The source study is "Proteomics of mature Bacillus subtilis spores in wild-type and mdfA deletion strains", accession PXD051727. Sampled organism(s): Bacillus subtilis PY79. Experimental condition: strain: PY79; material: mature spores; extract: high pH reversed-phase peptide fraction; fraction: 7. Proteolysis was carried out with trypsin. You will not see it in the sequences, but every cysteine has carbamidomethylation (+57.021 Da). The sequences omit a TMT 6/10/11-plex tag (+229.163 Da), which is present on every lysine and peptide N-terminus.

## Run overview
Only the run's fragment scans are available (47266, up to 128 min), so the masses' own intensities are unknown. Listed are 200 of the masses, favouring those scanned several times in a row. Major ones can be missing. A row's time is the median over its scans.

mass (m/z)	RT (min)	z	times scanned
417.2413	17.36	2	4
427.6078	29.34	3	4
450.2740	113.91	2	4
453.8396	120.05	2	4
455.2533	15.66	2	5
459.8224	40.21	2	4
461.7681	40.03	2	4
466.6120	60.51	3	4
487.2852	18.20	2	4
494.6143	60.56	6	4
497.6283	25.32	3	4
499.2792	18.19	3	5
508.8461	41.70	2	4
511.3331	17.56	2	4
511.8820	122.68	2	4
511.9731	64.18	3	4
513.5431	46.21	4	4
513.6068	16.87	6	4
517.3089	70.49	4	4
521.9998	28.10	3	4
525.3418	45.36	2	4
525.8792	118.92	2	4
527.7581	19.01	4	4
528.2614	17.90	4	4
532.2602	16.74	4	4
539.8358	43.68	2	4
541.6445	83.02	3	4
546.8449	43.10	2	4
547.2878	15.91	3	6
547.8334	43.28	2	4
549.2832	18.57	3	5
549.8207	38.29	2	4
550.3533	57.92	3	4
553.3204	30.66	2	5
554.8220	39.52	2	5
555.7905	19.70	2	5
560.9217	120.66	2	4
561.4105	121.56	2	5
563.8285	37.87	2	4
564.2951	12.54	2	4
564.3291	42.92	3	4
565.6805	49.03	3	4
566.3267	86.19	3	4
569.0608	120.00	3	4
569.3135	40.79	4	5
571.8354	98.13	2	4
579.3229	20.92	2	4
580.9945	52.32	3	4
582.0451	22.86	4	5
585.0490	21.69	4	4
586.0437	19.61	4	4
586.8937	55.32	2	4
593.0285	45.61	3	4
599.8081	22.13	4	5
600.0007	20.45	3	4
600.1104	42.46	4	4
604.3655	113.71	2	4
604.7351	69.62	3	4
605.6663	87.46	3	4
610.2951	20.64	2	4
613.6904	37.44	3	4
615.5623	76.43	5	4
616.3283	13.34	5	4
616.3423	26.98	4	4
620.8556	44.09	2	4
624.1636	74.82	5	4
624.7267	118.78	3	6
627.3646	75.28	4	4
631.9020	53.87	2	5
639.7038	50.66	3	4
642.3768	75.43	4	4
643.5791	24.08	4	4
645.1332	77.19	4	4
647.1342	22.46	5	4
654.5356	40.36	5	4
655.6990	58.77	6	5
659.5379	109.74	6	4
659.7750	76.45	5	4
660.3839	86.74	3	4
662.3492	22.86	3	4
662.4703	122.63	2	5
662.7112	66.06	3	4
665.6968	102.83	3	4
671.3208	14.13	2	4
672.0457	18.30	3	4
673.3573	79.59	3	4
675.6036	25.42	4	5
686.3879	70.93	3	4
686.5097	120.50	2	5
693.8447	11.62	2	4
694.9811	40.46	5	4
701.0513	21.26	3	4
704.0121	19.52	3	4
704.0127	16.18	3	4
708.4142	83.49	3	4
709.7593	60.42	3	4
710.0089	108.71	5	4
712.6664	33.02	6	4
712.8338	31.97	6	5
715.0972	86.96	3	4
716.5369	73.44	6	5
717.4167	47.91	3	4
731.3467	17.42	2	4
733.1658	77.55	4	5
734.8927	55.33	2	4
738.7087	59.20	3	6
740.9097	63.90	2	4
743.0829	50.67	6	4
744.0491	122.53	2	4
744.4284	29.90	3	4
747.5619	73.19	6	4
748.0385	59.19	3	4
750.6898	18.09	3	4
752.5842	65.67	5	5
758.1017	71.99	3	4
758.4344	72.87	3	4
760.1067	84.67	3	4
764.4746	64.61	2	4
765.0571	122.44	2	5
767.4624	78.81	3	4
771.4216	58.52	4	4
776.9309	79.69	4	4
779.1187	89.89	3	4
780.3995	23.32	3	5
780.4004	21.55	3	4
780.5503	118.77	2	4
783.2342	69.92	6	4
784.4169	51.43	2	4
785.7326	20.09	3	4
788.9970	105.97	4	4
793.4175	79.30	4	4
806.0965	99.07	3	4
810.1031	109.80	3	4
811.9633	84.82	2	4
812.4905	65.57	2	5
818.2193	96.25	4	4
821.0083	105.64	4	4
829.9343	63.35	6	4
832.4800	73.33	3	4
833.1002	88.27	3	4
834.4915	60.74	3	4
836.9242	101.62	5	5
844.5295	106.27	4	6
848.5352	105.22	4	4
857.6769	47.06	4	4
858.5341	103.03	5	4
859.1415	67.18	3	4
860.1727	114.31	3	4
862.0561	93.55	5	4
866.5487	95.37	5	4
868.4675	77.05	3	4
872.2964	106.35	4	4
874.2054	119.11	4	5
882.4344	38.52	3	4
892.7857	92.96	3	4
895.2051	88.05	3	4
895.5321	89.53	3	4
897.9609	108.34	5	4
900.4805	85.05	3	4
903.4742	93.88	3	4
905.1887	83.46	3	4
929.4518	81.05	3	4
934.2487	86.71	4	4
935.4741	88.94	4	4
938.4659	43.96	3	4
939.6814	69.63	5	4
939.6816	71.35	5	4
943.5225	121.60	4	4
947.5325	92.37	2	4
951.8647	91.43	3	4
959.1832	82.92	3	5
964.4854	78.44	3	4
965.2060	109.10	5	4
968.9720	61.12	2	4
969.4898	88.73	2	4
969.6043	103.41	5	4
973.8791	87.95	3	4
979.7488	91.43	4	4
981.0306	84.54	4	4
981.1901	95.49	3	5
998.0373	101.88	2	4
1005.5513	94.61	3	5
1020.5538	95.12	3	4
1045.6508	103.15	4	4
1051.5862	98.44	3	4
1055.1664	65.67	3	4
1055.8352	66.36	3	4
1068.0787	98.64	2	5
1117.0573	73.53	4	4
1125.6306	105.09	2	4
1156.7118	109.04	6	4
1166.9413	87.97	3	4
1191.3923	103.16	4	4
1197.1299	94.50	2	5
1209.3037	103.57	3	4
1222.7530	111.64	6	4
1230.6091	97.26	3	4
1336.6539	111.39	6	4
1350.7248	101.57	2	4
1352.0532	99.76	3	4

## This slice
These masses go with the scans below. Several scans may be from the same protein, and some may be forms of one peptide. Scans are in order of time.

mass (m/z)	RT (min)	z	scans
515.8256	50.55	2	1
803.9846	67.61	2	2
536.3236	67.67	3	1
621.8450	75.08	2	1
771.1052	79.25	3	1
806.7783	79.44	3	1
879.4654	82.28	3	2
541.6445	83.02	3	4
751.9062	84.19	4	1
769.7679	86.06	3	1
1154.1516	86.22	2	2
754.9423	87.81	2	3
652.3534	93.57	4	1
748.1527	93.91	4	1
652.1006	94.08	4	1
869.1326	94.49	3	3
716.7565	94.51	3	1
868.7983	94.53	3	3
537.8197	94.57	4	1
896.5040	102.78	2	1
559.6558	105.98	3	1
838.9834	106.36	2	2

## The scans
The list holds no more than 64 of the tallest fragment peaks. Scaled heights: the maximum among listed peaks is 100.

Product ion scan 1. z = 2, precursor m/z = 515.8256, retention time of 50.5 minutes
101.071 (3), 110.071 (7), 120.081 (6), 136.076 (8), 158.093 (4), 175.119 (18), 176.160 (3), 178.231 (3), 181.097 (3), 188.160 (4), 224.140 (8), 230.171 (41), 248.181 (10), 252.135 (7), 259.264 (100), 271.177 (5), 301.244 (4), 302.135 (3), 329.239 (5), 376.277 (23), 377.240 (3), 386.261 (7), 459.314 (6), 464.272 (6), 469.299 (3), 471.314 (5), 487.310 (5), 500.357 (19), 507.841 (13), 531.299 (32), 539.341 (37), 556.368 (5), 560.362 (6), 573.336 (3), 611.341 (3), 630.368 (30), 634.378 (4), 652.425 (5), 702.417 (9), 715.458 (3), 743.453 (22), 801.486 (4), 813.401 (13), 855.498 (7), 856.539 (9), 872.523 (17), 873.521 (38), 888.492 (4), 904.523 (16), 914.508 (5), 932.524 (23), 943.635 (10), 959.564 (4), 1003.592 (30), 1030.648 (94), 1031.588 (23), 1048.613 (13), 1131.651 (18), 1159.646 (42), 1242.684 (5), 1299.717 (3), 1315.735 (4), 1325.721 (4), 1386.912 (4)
Ions assigned: y1 (175.119) | y4 (500.357) | y6 (702.417) | b1 (329.239) | b3 (531.299) | b4 (630.368) | b5 (743.453) | b6 (856.539) | y1-17 (158.093) | y2-17 (271.177) | a1 (301.244) | a5 (715.458) | prec (1030.648) | cleaved tag (230.171)
Candidate: VSDVILR [98%]

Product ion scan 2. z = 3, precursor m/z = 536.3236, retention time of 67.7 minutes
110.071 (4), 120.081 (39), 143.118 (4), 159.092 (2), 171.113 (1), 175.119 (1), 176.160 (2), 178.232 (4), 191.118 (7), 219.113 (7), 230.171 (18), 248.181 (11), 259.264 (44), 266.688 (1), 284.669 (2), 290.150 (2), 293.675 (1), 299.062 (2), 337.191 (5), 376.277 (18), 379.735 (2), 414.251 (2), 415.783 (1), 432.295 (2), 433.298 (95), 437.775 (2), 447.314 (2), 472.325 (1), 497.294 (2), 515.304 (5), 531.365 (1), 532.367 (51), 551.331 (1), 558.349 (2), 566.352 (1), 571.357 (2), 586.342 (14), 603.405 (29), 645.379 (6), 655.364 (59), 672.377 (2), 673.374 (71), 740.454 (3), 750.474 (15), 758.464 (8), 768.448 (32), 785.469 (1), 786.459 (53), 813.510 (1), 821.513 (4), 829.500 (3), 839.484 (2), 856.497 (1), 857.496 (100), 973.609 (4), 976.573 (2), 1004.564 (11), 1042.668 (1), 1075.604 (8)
Ions assigned: y1 (376.277) | y2 (433.298) | y3 (532.367) | y3^2+ (266.688) | y4 (603.405) | y5 (750.474) | y6 (821.513) | b3 (515.304) | b4 (586.342) | b5 (673.374) | b6 (786.459) | b7 (857.496) | b8 (1004.564) | b9 (1075.604) | b3-18 (497.294) | b5-18 (655.364) | b6-18 (768.448) | b7-18 (839.484) | a4 (558.349) | a5 (645.379) | a6 (758.464) | a7 (829.500) | a8 (976.573) | internal AV-28 (143.118) | internal AV (171.113) | internal AF-28 (191.118) | internal AF (219.113) | internal AFA (290.150) | imm. F (120.081) | cleaved tag (230.171)
Candidate: PSTASIAFAVGK [99%]

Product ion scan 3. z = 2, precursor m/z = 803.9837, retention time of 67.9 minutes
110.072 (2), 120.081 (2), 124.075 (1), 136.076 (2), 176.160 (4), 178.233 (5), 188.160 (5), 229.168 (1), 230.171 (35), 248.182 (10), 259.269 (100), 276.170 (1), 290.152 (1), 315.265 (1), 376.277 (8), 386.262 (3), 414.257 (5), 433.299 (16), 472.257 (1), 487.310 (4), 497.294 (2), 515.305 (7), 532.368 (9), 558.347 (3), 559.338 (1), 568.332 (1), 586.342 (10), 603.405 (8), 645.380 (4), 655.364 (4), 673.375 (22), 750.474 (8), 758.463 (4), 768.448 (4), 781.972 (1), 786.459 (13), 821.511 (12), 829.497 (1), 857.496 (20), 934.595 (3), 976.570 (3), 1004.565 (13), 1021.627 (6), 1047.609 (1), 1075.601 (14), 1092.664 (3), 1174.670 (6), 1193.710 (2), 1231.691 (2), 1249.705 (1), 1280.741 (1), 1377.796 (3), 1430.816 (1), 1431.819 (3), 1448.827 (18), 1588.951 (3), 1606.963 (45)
The same neutral mass as scan 2, at another charge and at about the same time. Recurring here: scan 2's b8, b9, y1, y2, y3, y4, y5 and y6.
Ions assigned: y1 (376.277) | y2 (433.299) | y3 (532.368) | y4 (603.405) | y5 (750.474) | y6 (821.511) | y7 (934.595) | y8 (1021.627) | y9 (1092.664) | y10 (1193.710) | y11 (1280.741) | b2 (414.257) | b3 (515.305) | b4 (586.342) | b5 (673.375) | b6 (786.459) | b7 (857.496) | b8 (1004.565) | b9 (1075.601) | b10 (1174.670) | b11 (1231.691) | b3-18 (497.294) | b4-18 (568.332) | b5-18 (655.364) | b6-18 (768.448) | a2 (386.262) | a3 (487.310) | a4 (558.347) | a5 (645.380) | a6 (758.463) | a7 (829.497) | a8 (976.570) | a9 (1047.609) | prec (1606.963) | internal AFA (290.152) | imm. F (120.081) | cleaved tag (230.171)
Candidate: PSTASIAFAVGK [99%]

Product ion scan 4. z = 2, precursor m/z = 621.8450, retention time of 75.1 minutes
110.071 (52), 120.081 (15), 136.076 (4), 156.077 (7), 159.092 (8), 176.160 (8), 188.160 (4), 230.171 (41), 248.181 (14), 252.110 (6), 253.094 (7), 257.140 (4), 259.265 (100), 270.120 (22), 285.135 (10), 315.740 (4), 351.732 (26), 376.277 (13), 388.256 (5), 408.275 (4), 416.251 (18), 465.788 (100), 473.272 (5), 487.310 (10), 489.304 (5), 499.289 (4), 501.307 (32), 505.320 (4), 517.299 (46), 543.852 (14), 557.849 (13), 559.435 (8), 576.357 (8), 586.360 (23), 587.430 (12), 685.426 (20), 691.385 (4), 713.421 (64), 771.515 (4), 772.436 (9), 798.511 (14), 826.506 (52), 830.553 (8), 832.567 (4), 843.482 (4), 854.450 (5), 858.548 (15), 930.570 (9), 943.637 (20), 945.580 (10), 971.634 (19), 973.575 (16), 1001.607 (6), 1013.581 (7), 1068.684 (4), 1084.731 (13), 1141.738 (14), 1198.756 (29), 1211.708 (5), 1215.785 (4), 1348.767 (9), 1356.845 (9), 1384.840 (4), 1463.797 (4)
Ions assigned: y2 (270.120) | b1 (416.251) | b2 (517.299) | b4 (713.421) | b5 (826.506) | b6 (973.575) | y2-18 (252.110) | y2-17 (253.094) | b2-18 (499.289) | a1 (388.256) | a2 (489.304) | a3 (586.360) | a4 (685.426) | a5 (798.511) | a6 (945.580) | imm. H (110.071) | imm. F (120.081) | imm. W (159.092) | cleaved tag (230.171)
Candidate: WTPVLFHN [95%]

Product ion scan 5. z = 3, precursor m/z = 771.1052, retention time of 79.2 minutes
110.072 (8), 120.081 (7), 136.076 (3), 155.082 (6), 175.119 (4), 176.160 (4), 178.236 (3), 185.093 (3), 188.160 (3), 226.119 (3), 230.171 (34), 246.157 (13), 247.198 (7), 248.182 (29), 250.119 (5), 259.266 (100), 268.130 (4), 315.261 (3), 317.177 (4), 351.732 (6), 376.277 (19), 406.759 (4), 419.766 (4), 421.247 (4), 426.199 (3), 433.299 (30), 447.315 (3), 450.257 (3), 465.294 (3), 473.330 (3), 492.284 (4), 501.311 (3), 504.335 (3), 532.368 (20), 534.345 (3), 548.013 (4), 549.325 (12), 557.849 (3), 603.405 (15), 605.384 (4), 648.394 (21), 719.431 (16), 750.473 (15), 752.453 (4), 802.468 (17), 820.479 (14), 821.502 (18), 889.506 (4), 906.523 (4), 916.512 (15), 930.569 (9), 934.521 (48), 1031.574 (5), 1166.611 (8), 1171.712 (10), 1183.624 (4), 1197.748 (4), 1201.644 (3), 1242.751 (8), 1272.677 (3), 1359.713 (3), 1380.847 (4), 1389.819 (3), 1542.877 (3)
Relative to scan 3, this peptide measures about 704.34 Da heavier. Recurring here: scan 3's y1, y2, y3, y4 and y5.
Ions assigned: y1 (376.277) | y2 (433.299) | y3 (532.368) | y4 (603.405) | y5 (750.473) | b2 (450.257) | b3 (549.325) | b4 (648.394) | b5 (719.431) | b6 (820.479) | b7 (934.521) | b8 (1031.574) | b6-18 (802.468) | b7-18 (916.512) | b10-18 (1201.644) | b11-18 (1272.677) | b12-18 (1359.713) | a7 (906.523) | internal PS (185.093) | imm. F (120.081) | imm. Y (136.076) | cleaved tag (230.171)
Candidate: GYVVATNPSTASIAFAVGK [99%]

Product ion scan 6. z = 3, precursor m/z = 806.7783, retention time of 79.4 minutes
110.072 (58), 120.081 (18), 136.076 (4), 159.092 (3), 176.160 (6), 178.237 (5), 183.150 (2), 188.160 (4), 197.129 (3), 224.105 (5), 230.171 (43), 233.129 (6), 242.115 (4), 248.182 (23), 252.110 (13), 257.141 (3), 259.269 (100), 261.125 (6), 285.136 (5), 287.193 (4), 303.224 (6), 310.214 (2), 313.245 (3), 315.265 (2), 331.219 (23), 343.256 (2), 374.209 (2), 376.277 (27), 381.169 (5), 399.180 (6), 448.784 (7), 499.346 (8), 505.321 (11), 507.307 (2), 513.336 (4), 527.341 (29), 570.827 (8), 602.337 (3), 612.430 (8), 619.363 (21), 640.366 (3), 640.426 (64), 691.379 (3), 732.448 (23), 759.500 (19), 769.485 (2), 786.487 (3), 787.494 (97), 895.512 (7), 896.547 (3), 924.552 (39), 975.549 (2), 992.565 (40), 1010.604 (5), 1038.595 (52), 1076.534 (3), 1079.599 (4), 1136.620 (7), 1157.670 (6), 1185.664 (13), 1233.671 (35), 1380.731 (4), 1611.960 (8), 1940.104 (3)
Ions assigned: y1 (376.277) | y2 (505.321) | y3 (619.363) | y4 (732.448) | y5 (895.512) | y6 (992.565) | y7 (1079.599) | y8 (1136.620) | y9 (1233.671) | y10 (1380.731) | b1 (331.219) | b3 (527.341) | b4 (640.426) | b5 (787.494) | b6 (924.552) | b7 (1038.595) | b8 (1185.664) | y3-17 (602.337) | b5-18 (769.485) | a1 (303.224) | a3 (499.346) | a4 (612.430) | a5 (759.500) | a7 (1010.604) | a8 (1157.670) | internal PV (197.129) | internal PGS-18 (224.105) | internal PY-28 (233.129) | internal PGS (242.115) | internal HN (252.110) | internal FH-28 (257.141) | internal PY (261.125) | internal FH (285.136) | internal PVL (310.214) | internal PYL (374.209) | internal FHN (399.180) | imm. H (110.072) | imm. F (120.081) | imm. Y (136.076) | cleaved tag (230.171)
Candidate: TPVLFHNFPGSPYLNEK [99%]

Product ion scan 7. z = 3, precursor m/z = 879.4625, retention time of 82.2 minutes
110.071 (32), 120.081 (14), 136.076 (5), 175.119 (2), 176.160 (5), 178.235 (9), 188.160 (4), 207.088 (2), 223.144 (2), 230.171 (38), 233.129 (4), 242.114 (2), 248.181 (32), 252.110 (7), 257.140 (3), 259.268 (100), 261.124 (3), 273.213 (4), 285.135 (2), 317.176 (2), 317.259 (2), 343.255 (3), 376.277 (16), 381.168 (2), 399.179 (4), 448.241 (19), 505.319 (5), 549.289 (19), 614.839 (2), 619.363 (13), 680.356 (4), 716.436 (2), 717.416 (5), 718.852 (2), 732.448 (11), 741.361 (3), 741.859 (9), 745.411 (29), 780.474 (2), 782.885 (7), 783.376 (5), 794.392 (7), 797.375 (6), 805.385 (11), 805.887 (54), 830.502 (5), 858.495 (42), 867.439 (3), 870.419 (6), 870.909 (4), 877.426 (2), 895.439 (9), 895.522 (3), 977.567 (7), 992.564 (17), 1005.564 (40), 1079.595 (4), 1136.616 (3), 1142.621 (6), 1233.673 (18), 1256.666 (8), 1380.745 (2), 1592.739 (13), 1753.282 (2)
Against scan 6, this peptide measures about 218.05 Da heavier. Shared peaks include that scan's y2, y3, y4, y6, y7, y8, y9 and y10. Moved by the same mass: scan 6's b3 to 745.411 (b4 here), b4 to 858.495 (b5 here), b5 to 1005.564 (b6 here), b6 to 1142.621 (b7 here), b7 to 1256.666 (b8 here).
Ions assigned: y1 (376.277) | y2 (505.319) | y3 (619.363) | y4 (732.448) | y6 (992.564) | y7 (1079.595) | y8 (1136.616) | y9 (1233.673) | y10 (1380.745) | b1 (448.241) | b2 (549.289) | b4 (745.411) | b5 (858.495) | b6 (1005.564) | b7 (1142.621) | b8 (1256.666) | a4 (717.416) | a5 (830.502) | a6 (977.567) | internal PY-28 (233.129) | internal PGS (242.114) | internal HN (252.110) | internal FH-28 (257.140) | internal PY (261.124) | internal FH (285.135) | internal FHN (399.179) | imm. H (110.071) | imm. F (120.081) | imm. Y (136.076) | cleaved tag (230.171)
Candidate: W[Dioxidation]TPVLFHNFPGSPYLNEK [90%]

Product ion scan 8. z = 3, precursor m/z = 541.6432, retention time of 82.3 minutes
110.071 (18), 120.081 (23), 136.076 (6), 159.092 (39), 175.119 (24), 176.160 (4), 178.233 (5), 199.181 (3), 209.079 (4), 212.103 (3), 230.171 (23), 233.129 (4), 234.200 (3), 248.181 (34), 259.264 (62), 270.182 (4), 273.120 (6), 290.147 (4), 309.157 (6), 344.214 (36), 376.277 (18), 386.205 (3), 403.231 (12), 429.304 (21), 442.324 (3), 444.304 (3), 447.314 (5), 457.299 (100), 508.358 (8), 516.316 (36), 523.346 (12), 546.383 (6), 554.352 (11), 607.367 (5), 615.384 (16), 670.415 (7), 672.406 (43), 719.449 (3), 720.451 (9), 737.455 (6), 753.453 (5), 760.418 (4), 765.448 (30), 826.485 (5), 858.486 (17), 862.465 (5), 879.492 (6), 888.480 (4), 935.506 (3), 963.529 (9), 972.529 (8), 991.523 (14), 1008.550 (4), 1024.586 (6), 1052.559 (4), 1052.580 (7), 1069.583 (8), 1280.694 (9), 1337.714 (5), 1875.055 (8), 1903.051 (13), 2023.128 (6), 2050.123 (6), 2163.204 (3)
Ions assigned: y1 (175.119) | y2 (290.147) | y3 (403.231) | y4 (516.316) | y5 (615.384) | y6 (672.406) | y7 (858.486) | y8 (972.529) | y9 (1069.583) | b1 (344.214) | b2 (457.299) | b3 (554.352) | b5 (765.448) | b7 (1008.550) | y2-17 (273.120) | y3-17 (386.205) | y9-17 (1052.559) | b7-17 (991.523) | a2 (429.304) | a5 (737.455) | internal PN (212.103) | internal GVL (270.182) | internal PPN (309.157) | imm. W (159.092) | cleaved tag (230.171)
Candidate: NLPPNWGVLLDR [99%]

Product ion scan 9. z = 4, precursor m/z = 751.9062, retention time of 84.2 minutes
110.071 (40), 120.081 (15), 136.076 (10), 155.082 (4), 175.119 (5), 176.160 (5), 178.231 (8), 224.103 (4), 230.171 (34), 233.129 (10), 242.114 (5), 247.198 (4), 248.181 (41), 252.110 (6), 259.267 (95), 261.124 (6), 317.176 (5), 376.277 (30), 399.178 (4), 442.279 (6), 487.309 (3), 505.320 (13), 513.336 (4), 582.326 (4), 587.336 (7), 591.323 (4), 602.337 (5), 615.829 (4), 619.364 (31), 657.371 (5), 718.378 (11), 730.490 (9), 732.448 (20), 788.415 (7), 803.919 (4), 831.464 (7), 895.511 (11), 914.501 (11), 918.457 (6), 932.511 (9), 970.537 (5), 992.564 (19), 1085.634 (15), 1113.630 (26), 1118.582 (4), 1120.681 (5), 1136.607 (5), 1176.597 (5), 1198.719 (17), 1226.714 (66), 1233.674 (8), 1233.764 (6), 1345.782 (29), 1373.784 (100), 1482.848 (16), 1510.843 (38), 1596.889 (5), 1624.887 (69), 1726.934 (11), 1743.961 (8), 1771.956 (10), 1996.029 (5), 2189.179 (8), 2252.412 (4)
Against scan 6, this peptide measures about 586.28 Da heavier. Recurring here: scan 6's y1, y2, y3, y4, y5, y6 and y9. Shifted by that mass: that scan's b3 to 1113.630 (b7 here), b4 to 1226.714 (b8 here), b5 to 1373.784 (b9 here), b6 to 1510.843 (b10 here), b7 to 1624.887 (b11 here).
Ions assigned: y1 (376.277) | y2 (505.320) | y3 (619.364) | y4 (732.448) | y5 (895.511) | y6 (992.564) | y9 (1233.674) | y17 (2189.179) | b7 (1113.630) | b8 (1226.714) | b9 (1373.784) | b10 (1510.843) | b11 (1624.887) | b12 (1771.956) | b12^3+ (591.323) | y2-18 (487.309) | y3-17 (602.337) | b15-17 (1996.029) | a7 (1085.634) | a8 (1198.719) | a9 (1345.782) | a10 (1482.848) | a11 (1596.889) | a12 (1743.961) | internal PG (155.082) | internal PGS-18 (224.103) | internal PY-28 (233.129) | internal PGS (242.114) | internal HN (252.110) | internal PY (261.124) | internal FHN (399.178) | imm. H (110.071) | imm. F (120.081) | imm. Y (136.076) | cleaved tag (230.171)
Candidate: LDRW[Oxidation]TPVLFHNFPGSPYLNEK [60%]; alternatively LDRWTP[Oxidation]VLFHNFPGSPYLNEK [10%]; alternatively something else [30%]
The doubt is over which residue is modified.

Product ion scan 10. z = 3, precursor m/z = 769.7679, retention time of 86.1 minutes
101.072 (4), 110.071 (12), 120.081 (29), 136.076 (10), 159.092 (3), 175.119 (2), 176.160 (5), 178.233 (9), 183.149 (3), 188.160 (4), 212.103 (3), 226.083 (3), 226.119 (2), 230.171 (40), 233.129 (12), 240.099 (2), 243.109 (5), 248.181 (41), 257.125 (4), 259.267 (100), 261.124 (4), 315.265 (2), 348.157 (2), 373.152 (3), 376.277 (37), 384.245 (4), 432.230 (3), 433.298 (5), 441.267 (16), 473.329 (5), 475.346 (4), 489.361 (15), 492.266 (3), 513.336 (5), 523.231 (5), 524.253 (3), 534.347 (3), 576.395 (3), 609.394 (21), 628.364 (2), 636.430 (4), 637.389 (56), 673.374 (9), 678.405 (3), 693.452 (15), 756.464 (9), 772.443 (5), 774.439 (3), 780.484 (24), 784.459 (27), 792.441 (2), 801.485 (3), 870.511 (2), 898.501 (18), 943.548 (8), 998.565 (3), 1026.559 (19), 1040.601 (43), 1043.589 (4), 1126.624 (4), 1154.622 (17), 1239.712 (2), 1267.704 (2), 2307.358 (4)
Ions assigned: y1 (376.277) | y2 (489.361) | y3 (636.430) | y4 (693.452) | y5 (780.484) | y6 (943.548) | y7 (1040.601) | b2 (384.245) | b3 (441.267) | b5 (637.389) | b6 (784.459) | b7 (898.501) | b8 (1026.559) | b9 (1154.622) | b10 (1267.704) | a5 (609.394) | a6 (756.464) | a7 (870.511) | a8 (998.565) | a9 (1126.624) | a10 (1239.712) | internal GGP (212.103) | internal PY-28 (233.129) | internal NQ (243.109) | internal QQ (257.125) | internal PY (261.124) | internal PYS (348.157) | imm. Q (101.072) | imm. F (120.081) | imm. Y (136.076) | cleaved tag (230.171)
Candidate: PGGPVFNQQLPYSGFIK [99%]

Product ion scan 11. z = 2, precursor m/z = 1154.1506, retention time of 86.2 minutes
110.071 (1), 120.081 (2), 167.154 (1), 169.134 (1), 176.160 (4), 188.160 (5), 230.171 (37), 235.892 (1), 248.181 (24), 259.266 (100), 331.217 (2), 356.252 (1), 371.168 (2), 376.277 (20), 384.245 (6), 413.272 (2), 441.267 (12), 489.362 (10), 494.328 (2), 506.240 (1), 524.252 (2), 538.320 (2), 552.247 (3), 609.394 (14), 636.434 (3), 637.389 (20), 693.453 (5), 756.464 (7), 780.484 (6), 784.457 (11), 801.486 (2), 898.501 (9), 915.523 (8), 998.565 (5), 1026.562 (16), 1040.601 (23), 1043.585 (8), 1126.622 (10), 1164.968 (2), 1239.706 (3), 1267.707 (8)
The same neutral mass as scan 10, in a different charge state and at about the same time. Shared peaks include scan 10's b8, b10, y1, y2, y3, y4, y5 and y7.
Ions assigned: y1 (376.277) | y2 (489.362) | y3 (636.434) | y4 (693.453) | y5 (780.484) | y7 (1040.601) | b2 (384.245) | b3 (441.267) | b4 (538.320) | b5 (637.389) | b6 (784.457) | b7 (898.501) | b8 (1026.562) | b10 (1267.707) | a2 (356.252) | a3 (413.272) | a5 (609.394) | a6 (756.464) | a8 (998.565) | a10 (1239.706) | internal NQQ (371.168) | internal PYSGF (552.247) | imm. F (120.081) | cleaved tag (230.171)
Candidate: PGGPVFNQQLPYSGFIK [99%]

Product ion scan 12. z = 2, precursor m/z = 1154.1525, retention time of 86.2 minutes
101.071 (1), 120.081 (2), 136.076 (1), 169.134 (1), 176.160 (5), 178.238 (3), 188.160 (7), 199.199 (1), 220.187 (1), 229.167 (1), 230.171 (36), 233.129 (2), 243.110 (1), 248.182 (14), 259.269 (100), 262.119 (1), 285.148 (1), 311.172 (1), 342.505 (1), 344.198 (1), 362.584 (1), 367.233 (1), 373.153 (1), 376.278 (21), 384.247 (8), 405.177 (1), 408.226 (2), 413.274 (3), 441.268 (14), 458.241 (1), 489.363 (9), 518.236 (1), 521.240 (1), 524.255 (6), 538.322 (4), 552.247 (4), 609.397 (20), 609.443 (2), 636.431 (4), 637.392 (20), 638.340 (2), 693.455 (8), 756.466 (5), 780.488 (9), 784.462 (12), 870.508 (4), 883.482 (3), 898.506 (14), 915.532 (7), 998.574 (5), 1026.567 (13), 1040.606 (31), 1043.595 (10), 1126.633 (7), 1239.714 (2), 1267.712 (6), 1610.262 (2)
Same precursor as scan 11 and at about the same time. Shared peaks include that scan's b8, b10, y1, y2, y3, y4, y5 and y7.
Ions assigned: y1 (376.278) | y2 (489.363) | y3 (636.431) | y4 (693.455) | y5 (780.488) | y7 (1040.606) | b2 (384.247) | b3 (441.268) | b4 (538.322) | b5 (637.392) | b6 (784.462) | b7 (898.506) | b8 (1026.567) | b10 (1267.712) | a3 (413.274) | a5 (609.397) | a6 (756.466) | a7 (870.508) | a8 (998.574) | a10 (1239.714) | internal NQ (243.110) | internal FN (262.119) | internal GGPV (311.172) | internal PVF (344.198) | internal PYSG (405.177) | internal PVFN (458.241) | internal FNQQ (518.236) | internal PYSGF (552.247) | imm. Q (101.071) | imm. F (120.081) | imm. Y (136.076) | cleaved tag (230.171)
Candidate: PGGPVFNQQLPYSGFIK [99%]

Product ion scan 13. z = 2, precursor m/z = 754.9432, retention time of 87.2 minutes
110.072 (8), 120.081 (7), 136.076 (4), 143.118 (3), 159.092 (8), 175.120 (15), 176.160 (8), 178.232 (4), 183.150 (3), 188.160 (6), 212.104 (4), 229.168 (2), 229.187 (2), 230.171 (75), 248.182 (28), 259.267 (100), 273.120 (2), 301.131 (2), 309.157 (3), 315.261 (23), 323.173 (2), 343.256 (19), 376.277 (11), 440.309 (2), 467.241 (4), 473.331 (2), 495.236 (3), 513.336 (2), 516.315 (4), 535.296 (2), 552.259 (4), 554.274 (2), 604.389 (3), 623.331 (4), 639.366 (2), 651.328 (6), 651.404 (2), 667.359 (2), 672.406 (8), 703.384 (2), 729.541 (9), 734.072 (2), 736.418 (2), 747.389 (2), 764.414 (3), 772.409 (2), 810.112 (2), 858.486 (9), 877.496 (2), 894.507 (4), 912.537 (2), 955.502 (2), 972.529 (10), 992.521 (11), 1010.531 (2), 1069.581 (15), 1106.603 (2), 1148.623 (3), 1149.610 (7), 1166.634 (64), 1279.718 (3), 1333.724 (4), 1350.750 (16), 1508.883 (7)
Compared with scan 8, this peptide measures about 114.04 Da lighter. The peaks in common include that scan's y1, y4, y6, y7, y8 and y9. Moved by the same mass: scan 8's b2 to 343.256 (b1 here), b3 to 440.309 (b2 here), b5 to 651.404 (b4 here), b7 to 894.507 (b6 here).
Ions assigned: y1 (175.120) | y4 (516.315) | y6 (672.406) | y7 (858.486) | y8 (972.529) | y9 (1069.581) | y9^2+ (535.296) | y10 (1166.634) | b1 (343.256) | b2 (440.309) | b4 (651.404) | b6 (894.507) | y2-17 (273.120) | y8-17 (955.502) | y10-18 (1148.623) | y10-17 (1149.610) | a1 (315.261) | prec (1508.883) | internal PPN (309.157) | internal PPNW (495.236) | internal PPNWG (552.259) | internal PNWGV (554.274) | internal PPNWGV (651.328) | internal PNWGVL (667.359) | imm. W (159.092) | cleaved tag (230.171)
Candidate: LPPNWGVLLDR [99%]

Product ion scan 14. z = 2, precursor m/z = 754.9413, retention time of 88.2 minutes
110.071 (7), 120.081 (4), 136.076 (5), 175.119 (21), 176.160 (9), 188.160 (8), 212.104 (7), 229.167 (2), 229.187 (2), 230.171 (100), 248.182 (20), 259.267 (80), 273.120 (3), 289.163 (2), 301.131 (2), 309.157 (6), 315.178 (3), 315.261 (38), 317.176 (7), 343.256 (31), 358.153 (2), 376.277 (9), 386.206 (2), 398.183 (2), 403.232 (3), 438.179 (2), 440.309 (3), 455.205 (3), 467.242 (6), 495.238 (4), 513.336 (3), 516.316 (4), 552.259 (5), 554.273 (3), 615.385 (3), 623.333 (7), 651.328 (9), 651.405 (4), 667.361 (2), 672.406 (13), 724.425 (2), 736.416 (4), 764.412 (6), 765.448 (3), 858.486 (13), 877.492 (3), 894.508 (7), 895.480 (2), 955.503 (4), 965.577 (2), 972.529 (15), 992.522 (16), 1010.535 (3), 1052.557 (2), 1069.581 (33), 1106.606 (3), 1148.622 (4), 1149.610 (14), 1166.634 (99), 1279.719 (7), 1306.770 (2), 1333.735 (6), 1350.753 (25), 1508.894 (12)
The same precursor as scan 13. Shared peaks include that scan's b6, y1, y4, y6, y7, y8, y9 and y10.
Ions assigned: y1 (175.119) | y3 (403.232) | y4 (516.316) | y5 (615.385) | y6 (672.406) | y7 (858.486) | y8 (972.529) | y9 (1069.581) | y10 (1166.634) | b1 (343.256) | b2 (440.309) | b4 (651.405) | b6 (894.508) | y2-17 (273.120) | y3-17 (386.206) | y8-17 (955.503) | y9-17 (1052.557) | y10-18 (1148.622) | y10-17 (1149.610) | a1 (315.261) | internal PN (212.104) | internal NW (301.131) | internal PPN (309.157) | internal NWG (358.153) | internal PNW (398.183) | internal PNWG (455.205) | internal PPNW (495.238) | internal PPNWG (552.259) | internal PNWGV (554.273) | internal PPNWGV (651.328) | internal PNWGVL (667.361) | cleaved tag (230.171)
Candidate: LPPNWGVLLDR [99%]

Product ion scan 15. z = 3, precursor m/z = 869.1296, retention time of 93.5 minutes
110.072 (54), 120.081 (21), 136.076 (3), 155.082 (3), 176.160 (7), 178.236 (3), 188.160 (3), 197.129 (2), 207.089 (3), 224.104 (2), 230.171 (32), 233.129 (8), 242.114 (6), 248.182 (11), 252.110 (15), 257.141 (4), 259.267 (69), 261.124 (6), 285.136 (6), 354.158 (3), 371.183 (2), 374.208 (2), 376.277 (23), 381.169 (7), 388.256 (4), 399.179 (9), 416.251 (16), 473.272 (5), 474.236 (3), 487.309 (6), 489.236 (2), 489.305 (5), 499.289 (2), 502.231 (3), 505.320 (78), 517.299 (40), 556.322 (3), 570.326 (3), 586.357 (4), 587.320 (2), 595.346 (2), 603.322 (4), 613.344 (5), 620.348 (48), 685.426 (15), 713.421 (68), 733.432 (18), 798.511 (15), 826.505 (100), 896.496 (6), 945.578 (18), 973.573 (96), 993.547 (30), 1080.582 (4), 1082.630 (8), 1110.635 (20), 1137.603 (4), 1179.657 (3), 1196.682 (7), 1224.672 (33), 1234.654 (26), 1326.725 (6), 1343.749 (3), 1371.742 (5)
Compared with scan 4, the neutral mass is about 1362.69 Da heavier. Recurring here: that scan's b1, b2, b4, b5 and b6.
Ions assigned: y1 (376.277) | y2 (505.320) | y3 (620.348) | y4 (733.432) | y5 (896.496) | y6 (993.547) | y7 (1080.582) | y8 (1137.603) | y9 (1234.654) | b1 (416.251) | b2 (517.299) | b4 (713.421) | b5 (826.505) | b6 (973.573) | b7 (1110.635) | b8 (1224.672) | b9 (1371.742) | y2-18 (487.309) | y3-17 (603.322) | b2-18 (499.289) | a1 (388.256) | a2 (489.305) | a3 (586.357) | a4 (685.426) | a5 (798.511) | a6 (945.578) | a8 (1196.682) | a9 (1343.749) | internal PG (155.082) | internal PV (197.129) | internal PGS-18 (224.104) | internal PY-28 (233.129) | internal PGS (242.114) | internal HN (252.110) | internal FH-28 (257.141) | internal PY (261.124) | internal FH (285.136) | internal PYL (374.208) | internal FHN (399.179) | internal PYLN[Deamidated] (489.236) | internal PGSPY (502.231) | imm. H (110.072) | imm. F (120.081) | imm. Y (136.076) | cleaved tag (230.171)
Candidate: WTPVLFHNFPGSPYLN[Deamidated]EK [99%]

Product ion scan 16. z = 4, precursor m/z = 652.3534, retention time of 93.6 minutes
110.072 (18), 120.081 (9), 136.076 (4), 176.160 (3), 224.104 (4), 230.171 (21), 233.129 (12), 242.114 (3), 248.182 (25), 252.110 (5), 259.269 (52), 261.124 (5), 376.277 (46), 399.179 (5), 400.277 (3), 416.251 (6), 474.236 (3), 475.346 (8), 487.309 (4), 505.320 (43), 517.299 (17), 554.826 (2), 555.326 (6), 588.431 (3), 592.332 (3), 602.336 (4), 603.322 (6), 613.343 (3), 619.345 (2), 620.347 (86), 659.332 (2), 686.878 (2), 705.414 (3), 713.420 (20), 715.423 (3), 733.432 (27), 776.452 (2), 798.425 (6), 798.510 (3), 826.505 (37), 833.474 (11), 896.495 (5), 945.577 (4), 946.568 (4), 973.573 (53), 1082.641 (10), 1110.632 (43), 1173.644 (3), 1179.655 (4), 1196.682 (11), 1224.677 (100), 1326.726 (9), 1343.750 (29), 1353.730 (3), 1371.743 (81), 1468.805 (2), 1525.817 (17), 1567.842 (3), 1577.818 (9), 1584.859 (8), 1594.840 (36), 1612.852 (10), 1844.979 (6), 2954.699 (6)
Ions assigned: y1 (376.277) | y2 (505.320) | y3 (620.347) | y4 (733.432) | y5 (896.495) | b1 (416.251) | b2 (517.299) | b4 (713.420) | b5 (826.505) | b6 (973.573) | b7 (1110.632) | b8 (1224.677) | b9 (1371.743) | b10 (1468.805) | b11 (1525.817) | b12 (1612.852) | y2-18 (487.309) | y3-18 (602.336) | y3-17 (603.322) | y4-18 (715.423) | b9-18 (1353.730) | b12-18 (1594.840) | a5 (798.510) | a6 (945.577) | a7 (1082.641) | a8 (1196.682) | a9 (1343.750) | a12 (1584.859) | internal PGS-18 (224.104) | internal PY-28 (233.129) | internal PGS (242.114) | internal HN (252.110) | internal PY (261.124) | internal FHN (399.179) | imm. H (110.072) | imm. F (120.081) | imm. Y (136.076) | cleaved tag (230.171)
Candidate: WTPVLFHNFPGSPYLN[Deamidated]EK as its M+1 isotope [90%]

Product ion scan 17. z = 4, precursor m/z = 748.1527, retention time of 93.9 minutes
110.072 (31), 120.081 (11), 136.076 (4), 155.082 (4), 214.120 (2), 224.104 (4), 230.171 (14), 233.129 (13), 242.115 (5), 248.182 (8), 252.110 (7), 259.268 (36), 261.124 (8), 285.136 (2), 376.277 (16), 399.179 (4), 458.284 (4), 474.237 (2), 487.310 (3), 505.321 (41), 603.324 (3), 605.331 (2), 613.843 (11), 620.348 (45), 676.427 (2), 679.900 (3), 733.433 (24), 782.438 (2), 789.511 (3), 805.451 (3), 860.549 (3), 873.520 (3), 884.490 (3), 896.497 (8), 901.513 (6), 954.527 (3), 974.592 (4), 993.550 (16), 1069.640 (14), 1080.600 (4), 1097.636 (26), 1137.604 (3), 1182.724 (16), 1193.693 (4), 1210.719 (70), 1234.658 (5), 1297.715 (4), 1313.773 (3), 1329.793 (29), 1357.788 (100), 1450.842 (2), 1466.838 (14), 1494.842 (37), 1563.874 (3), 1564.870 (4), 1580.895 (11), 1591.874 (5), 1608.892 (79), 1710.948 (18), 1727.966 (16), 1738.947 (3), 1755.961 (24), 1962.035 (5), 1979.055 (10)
Relative to scan 15, this peptide measures about 384.21 Da heavier. Recurring here: that scan's y1, y2, y3, y4, y5, y6, y8 and y9. Shifted by that mass: scan 15's b2 to 901.513 (b5 here), b4 to 1097.636 (b7 here), b5 to 1210.719 (b8 here), b6 to 1357.788 (b9 here), b7 to 1494.842 (b10 here).
Ions assigned: y1 (376.277) | y2 (505.321) | y3 (620.348) | y4 (733.433) | y5 (896.497) | y6 (993.550) | y8 (1137.604) | y9 (1234.658) | b2 (458.284) | b5 (901.513) | b7 (1097.636) | b8 (1210.719) | b9 (1357.788) | b10 (1494.842) | b11 (1608.892) | b12 (1755.961) | y2-18 (487.310) | y3-17 (603.324) | b5-17 (884.490) | b7-17 (1080.600) | b8-17 (1193.693) | b11-17 (1591.874) | b12-17 (1738.947) | b15-18 (1979.055) | a5 (873.520) | a7 (1069.640) | a8 (1182.724) | a9 (1329.793) | a11 (1580.895) | a12 (1727.966) | internal PG (155.082) | internal PGS-18 (224.104) | internal PY-28 (233.129) | internal PGS (242.115) | internal HN (252.110) | internal PY (261.124) | internal FH (285.136) | internal FHN (399.179) | imm. H (110.072) | imm. F (120.081) | imm. Y (136.076) | cleaved tag (230.171)
Candidate: LDRWTPVLFHNFPGSPYLN[Deamidated]EK [99%]

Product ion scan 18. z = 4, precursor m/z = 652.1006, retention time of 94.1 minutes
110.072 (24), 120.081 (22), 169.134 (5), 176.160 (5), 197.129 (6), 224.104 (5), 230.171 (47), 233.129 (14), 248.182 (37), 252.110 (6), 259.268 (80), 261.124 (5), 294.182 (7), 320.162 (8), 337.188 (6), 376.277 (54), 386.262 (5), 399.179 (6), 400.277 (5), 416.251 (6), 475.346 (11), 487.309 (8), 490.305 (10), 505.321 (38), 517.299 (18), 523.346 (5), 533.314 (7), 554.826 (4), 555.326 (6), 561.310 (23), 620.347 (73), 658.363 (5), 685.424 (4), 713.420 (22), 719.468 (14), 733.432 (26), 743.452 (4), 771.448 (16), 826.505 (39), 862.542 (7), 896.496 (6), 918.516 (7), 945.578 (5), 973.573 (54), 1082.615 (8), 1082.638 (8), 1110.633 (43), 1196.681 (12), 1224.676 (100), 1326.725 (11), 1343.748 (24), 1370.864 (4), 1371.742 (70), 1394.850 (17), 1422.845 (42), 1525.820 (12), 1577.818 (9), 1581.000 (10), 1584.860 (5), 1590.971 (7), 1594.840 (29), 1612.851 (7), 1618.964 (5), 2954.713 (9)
Same neutral mass as scan 15, at another charge. Recurring here: that scan's b7, b8, b9, y1, y2, y3, y4 and y5.
Ions assigned: y1 (376.277) | y2 (505.321) | y3 (620.347) | y4 (733.432) | y5 (896.496) | b1 (416.251) | b2 (517.299) | b4 (713.420) | b5 (826.505) | b6 (973.573) | b7 (1110.633) | b8 (1224.676) | b9 (1371.742) | b11 (1525.820) | b12 (1612.851) | y2-18 (487.309) | b12-18 (1594.840) | a4 (685.424) | a6 (945.578) | a7 (1082.638) | a8 (1196.681) | a9 (1343.748) | a12 (1584.860) | internal PV-28 (169.134) | internal PV (197.129) | internal PY-28 (233.129) | internal HN (252.110) | internal PY (261.124) | internal FHN (399.179) | imm. H (110.072) | imm. F (120.081) | cleaved tag (230.171)
Candidate: WTPVLFHNFPGSPYLN[Deamidated]EK [99%]

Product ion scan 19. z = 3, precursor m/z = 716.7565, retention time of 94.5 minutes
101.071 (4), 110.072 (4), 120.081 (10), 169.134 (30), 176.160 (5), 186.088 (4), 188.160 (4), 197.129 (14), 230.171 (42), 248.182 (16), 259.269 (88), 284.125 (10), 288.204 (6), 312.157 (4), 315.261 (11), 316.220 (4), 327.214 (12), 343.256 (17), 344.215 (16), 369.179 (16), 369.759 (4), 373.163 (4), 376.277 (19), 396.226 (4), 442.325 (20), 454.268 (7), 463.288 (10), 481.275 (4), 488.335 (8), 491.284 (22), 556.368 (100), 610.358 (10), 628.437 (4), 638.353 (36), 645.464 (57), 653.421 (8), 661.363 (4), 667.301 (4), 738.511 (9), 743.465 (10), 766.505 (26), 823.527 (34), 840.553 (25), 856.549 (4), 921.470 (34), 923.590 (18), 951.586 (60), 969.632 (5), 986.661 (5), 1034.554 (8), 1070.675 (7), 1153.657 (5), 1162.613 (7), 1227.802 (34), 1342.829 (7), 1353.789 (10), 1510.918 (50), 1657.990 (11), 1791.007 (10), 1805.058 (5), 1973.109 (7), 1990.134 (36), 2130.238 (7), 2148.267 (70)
Ions assigned: y1 (376.277) | y3 (645.464) | y6 (986.661) | y8 (1227.802) | y9 (1342.829) | y11 (1510.918) | y12 (1657.990) | y13 (1805.058) | b1 (344.215) | b2 (491.284) | b3 (638.353) | b6 (921.470) | b7 (1034.554) | b8 (1162.613) | y3-17 (628.437) | y4-17 (743.465) | y5-17 (856.549) | y6-17 (969.632) | a1 (316.220) | a2 (463.288) | a3 (610.358) | prec (2148.267) | internal PAD (284.125) | imm. Q (101.071) | imm. F (120.081) | cleaved tag (230.171)
Candidate: NFFPADLQLIDLRK [99%]

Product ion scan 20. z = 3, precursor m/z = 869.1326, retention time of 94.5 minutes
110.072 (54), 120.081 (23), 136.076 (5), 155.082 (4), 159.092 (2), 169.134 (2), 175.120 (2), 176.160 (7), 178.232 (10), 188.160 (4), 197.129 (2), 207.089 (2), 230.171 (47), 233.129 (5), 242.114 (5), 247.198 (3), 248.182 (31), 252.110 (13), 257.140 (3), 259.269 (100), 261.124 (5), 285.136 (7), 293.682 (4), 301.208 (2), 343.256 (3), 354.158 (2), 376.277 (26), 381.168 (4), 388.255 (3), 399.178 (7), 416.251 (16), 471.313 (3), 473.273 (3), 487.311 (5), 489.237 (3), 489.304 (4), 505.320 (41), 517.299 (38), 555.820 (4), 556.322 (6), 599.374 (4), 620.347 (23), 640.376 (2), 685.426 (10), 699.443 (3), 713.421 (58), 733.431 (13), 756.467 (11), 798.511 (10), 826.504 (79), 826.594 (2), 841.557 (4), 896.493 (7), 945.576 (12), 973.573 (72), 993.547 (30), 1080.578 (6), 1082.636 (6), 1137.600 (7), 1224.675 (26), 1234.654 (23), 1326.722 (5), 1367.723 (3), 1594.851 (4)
The same neutral mass as scan 18, in a different charge state and at about the same time. The peaks in common include that scan's b5, b6, b8, y1, y2, y3, y4 and y5.
Ions assigned: y1 (376.277) | y2 (505.320) | y3 (620.347) | y4 (733.431) | y5 (896.493) | y6 (993.547) | y7 (1080.578) | y8 (1137.600) | y9 (1234.654) | b1 (416.251) | b2 (517.299) | b4 (713.421) | b5 (826.504) | b6 (973.573) | b7^2+ (555.820) | b8 (1224.675) | y2-18 (487.311) | b12-18 (1594.851) | a1 (388.255) | a2 (489.304) | a4 (685.426) | a5 (798.511) | a6 (945.576) | internal PG (155.082) | internal PV-28 (169.134) | internal PV (197.129) | internal PY-28 (233.129) | internal PGS (242.114) | internal HN (252.110) | internal FH-28 (257.140) | internal PY (261.124) | internal FH (285.136) | internal FHN (399.178) | internal PYLN[Deamidated] (489.237) | imm. H (110.072) | imm. F (120.081) | imm. Y (136.076) | imm. W (159.092) | cleaved tag (230.171)
Candidate: WTPVLFHNFPGSPYLN[Deamidated]EK [99%]

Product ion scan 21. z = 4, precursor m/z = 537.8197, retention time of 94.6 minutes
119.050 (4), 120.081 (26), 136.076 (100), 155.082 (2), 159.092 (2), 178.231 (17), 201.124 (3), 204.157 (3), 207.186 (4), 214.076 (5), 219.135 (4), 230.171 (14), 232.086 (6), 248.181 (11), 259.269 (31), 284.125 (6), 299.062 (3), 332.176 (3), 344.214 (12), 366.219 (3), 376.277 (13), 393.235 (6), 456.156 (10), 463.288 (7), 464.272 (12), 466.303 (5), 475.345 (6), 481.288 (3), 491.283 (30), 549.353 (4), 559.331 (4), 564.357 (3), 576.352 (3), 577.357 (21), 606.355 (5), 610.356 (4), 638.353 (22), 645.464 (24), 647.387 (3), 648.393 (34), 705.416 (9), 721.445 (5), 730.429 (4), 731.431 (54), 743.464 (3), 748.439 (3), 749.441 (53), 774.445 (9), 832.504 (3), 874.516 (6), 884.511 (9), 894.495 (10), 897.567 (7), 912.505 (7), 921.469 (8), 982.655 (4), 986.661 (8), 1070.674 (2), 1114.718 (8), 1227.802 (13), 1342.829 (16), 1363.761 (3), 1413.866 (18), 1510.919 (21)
Same neutral mass as scan 19, at another charge and at about the same time. Shared peaks include that scan's b3, b6, y1, y3, y6, y8, y9 and y11.
Ions assigned: y1 (376.277) | y3 (645.464) | y6 (986.661) | y7 (1114.718) | y8 (1227.802) | y9 (1342.829) | y10 (1413.866) | y11 (1510.919) | b1 (344.214) | b2 (491.283) | b3 (638.353) | b6 (921.469) | y4-17 (743.464) | y7-17^2+ (549.353) | a2 (463.288) | a3 (610.356) | internal PAD (284.125) | imm. F (120.081) | cleaved tag (230.171)
Candidate: NFFPADLQLIDLRK [99%]

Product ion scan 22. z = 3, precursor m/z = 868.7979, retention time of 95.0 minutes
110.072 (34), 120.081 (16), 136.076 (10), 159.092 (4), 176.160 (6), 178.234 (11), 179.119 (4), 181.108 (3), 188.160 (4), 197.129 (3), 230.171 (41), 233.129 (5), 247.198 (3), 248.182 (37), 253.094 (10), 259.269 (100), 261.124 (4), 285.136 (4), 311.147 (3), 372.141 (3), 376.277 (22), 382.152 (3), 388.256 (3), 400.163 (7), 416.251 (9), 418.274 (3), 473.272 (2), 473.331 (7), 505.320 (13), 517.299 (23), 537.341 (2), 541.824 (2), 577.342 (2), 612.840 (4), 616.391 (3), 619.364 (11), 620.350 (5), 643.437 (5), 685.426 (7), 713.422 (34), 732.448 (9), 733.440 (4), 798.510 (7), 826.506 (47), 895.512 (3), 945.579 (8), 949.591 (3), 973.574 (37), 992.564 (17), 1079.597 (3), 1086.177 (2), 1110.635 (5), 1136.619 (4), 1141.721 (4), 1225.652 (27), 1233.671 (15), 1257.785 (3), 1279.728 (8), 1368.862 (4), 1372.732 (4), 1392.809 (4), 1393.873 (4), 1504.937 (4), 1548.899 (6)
Relative to scan 15, the neutral mass is about 1.00 Da lighter. Recurring here: that scan's b1, b2, b4, b5, b6, b7, y1 and y2. Moved by the same mass: that scan's y3 to 619.364, y4 to 732.448, y5 to 895.512, y6 to 992.564, y7 to 1079.597.
Ions assigned: y1 (376.277) | y2 (505.320) | y3 (619.364) | y4 (732.448) | y5 (895.512) | y6 (992.564) | y7 (1079.597) | y8 (1136.619) | y9 (1233.671) | b1 (416.251) | b2 (517.299) | b4 (713.422) | b5 (826.506) | b6 (973.574) | b7 (1110.635) | b8^2+ (612.840) | a1 (388.256) | a4 (685.426) | a5 (798.510) | a6 (945.579) | internal PV (197.129) | internal PY-28 (233.129) | internal PY (261.124) | internal FH (285.136) | imm. H (110.072) | imm. F (120.081) | imm. Y (136.076) | imm. W (159.092) | cleaved tag (230.171)
Candidate: WTPVLFHNFPGSPYLNEK [90%]

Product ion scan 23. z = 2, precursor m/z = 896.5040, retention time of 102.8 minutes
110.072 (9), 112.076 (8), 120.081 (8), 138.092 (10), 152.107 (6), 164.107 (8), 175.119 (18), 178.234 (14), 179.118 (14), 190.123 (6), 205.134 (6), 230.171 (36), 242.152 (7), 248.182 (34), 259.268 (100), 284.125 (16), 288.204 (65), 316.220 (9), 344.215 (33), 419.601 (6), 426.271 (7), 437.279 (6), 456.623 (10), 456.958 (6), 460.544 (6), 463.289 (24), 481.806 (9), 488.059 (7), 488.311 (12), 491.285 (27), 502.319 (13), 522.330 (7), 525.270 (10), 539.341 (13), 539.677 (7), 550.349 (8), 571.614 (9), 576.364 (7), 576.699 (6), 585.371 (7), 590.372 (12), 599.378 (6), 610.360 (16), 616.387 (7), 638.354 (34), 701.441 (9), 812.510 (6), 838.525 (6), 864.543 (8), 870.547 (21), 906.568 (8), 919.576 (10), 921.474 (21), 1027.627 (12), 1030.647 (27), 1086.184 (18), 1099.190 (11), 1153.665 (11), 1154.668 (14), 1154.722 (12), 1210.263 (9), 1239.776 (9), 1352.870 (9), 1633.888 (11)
Ions assigned: y1 (175.119) | y2 (288.204) | y7 (870.547) | y10 (1153.665) | b1 (344.215) | b2 (491.285) | b3 (638.354) | b6 (921.474) | a1 (316.220) | a2 (463.289) | a3 (610.360) | internal PAD (284.125) | internal PADLQ (525.270) | imm. F (120.081) | cleaved tag (230.171) | y10 iso1 (1154.668)
Candidate: NFFPADLQLIDLR as its M+1 isotope [99%]

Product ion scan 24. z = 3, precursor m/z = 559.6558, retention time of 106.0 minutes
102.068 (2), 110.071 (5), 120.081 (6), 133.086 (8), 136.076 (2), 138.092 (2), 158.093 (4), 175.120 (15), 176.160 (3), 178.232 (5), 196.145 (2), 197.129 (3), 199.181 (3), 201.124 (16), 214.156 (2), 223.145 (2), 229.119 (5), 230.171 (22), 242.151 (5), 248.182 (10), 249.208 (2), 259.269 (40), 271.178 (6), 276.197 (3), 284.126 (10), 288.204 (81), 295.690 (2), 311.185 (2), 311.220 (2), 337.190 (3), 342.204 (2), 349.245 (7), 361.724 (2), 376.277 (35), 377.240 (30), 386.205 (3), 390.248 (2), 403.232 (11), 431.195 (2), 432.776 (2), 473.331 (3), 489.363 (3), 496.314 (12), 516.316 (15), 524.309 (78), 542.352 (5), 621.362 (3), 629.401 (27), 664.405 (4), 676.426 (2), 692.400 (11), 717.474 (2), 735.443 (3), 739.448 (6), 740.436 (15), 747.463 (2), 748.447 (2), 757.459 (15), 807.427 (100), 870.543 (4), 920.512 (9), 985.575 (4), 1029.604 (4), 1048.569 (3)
Ions assigned: y1 (175.120) | y2 (288.204) | y3 (403.232) | y4 (516.316) | y5 (629.401) | y6 (757.459) | y7 (870.543) | y8 (985.575) | b1 (377.240) | b2 (524.309) | b3 (621.362) | b4 (692.400) | b5 (807.427) | b6 (920.512) | b7 (1048.569) | y1-17 (158.093) | y2-17 (271.178) | y3-17 (386.205) | y6-18 (739.448) | y6-17 (740.436) | a1 (349.245) | a2 (496.314) | a4 (664.405) | internal DL-28 (201.124) | internal LQ-28 (214.156) | internal DL (229.119) | internal LQ (242.151) | internal PAD (284.126) | internal LID (342.204) | internal FPAD (431.195) | imm. F (120.081) | cleaved tag (230.171)
Candidate: FFPADLQLIDLR [99%]

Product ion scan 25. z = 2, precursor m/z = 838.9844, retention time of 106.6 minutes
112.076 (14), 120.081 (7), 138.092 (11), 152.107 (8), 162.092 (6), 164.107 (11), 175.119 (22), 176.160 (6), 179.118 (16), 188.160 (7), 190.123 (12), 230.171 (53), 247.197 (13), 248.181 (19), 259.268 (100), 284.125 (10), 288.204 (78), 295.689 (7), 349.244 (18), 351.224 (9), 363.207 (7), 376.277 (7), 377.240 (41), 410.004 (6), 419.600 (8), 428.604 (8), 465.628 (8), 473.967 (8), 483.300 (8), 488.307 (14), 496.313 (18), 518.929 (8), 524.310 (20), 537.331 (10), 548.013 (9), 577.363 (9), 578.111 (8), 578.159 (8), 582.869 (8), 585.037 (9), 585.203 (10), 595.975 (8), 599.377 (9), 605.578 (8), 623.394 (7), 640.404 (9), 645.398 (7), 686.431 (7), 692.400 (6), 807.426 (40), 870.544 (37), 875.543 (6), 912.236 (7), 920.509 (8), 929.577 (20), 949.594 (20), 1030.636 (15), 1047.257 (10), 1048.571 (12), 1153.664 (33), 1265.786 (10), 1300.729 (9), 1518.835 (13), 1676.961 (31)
Same neutral mass as scan 24, at another charge. Shared peaks include scan 24's b2, b4, b5, b6, b7, y1, y2 and y7.
Ions assigned: y1 (175.119) | y2 (288.204) | y7 (870.544) | y10 (1153.664) | y11 (1300.729) | b1 (377.240) | b2 (524.310) | b4 (692.400) | b5 (807.426) | b6 (920.509) | b7 (1048.571) | a1 (349.244) | a2 (496.313) | prec (1676.961) | internal PAD (284.125) | imm. F (120.081) | cleaved tag (230.171)
Candidate: FFPADLQLIDLR [99%]

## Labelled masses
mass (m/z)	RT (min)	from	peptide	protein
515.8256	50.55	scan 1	VSDVILR	cotR
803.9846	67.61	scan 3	PSTASIAFAVGK	cotR
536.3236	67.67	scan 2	PSTASIAFAVGK	cotR
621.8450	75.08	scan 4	WTPVLFHN	cotR
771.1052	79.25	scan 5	GYVVATNPSTASIAFAVGK	cotR
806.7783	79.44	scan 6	TPVLFHNFPGSPYLNEK	cotR
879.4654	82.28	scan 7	W[Dioxidation]TPVLFHNFPGSPYLNEK	cotR
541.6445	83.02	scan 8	NLPPNWGVLLDR	cotR
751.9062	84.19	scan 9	LDRW[Oxidation]TPVLFHNFPGSPYLNEK (uncertain)	cotR, if the peptide is right
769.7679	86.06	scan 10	PGGPVFNQQLPYSGFIK	cotR
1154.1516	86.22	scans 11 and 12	PGGPVFNQQLPYSGFIK	cotR
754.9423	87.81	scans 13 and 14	LPPNWGVLLDR	cotR
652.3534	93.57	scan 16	WTPVLFHNFPGSPYLN[Deamidated]EK as its M+1 isotope	cotR
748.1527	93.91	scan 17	LDRWTPVLFHNFPGSPYLN[Deamidated]EK	cotR
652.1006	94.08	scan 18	WTPVLFHNFPGSPYLN[Deamidated]EK	cotR
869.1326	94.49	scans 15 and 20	WTPVLFHNFPGSPYLN[Deamidated]EK	cotR
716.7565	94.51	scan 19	NFFPADLQLIDLRK	cotR
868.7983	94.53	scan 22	WTPVLFHNFPGSPYLNEK	cotR
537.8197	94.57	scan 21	NFFPADLQLIDLRK	cotR
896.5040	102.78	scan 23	NFFPADLQLIDLR as its M+1 isotope	cotR
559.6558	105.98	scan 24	FFPADLQLIDLR	cotR
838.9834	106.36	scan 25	FFPADLQLIDLR	cotR

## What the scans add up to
- Scans 1, 2, 3, 4, 5, 6, 7, 8, 10, 11, 12, 13, 14, 15, 16, 17, 18, 19, 20, 21, 22, 23, 24 and 25: 13 peptides of Putative sporulation hydrolase CotR (cotR, O06996). These scans cover residues 79-95, 99-112, 126-153, 170-188 and 232-243 of its 320 residues. Scan 9 may belong here too.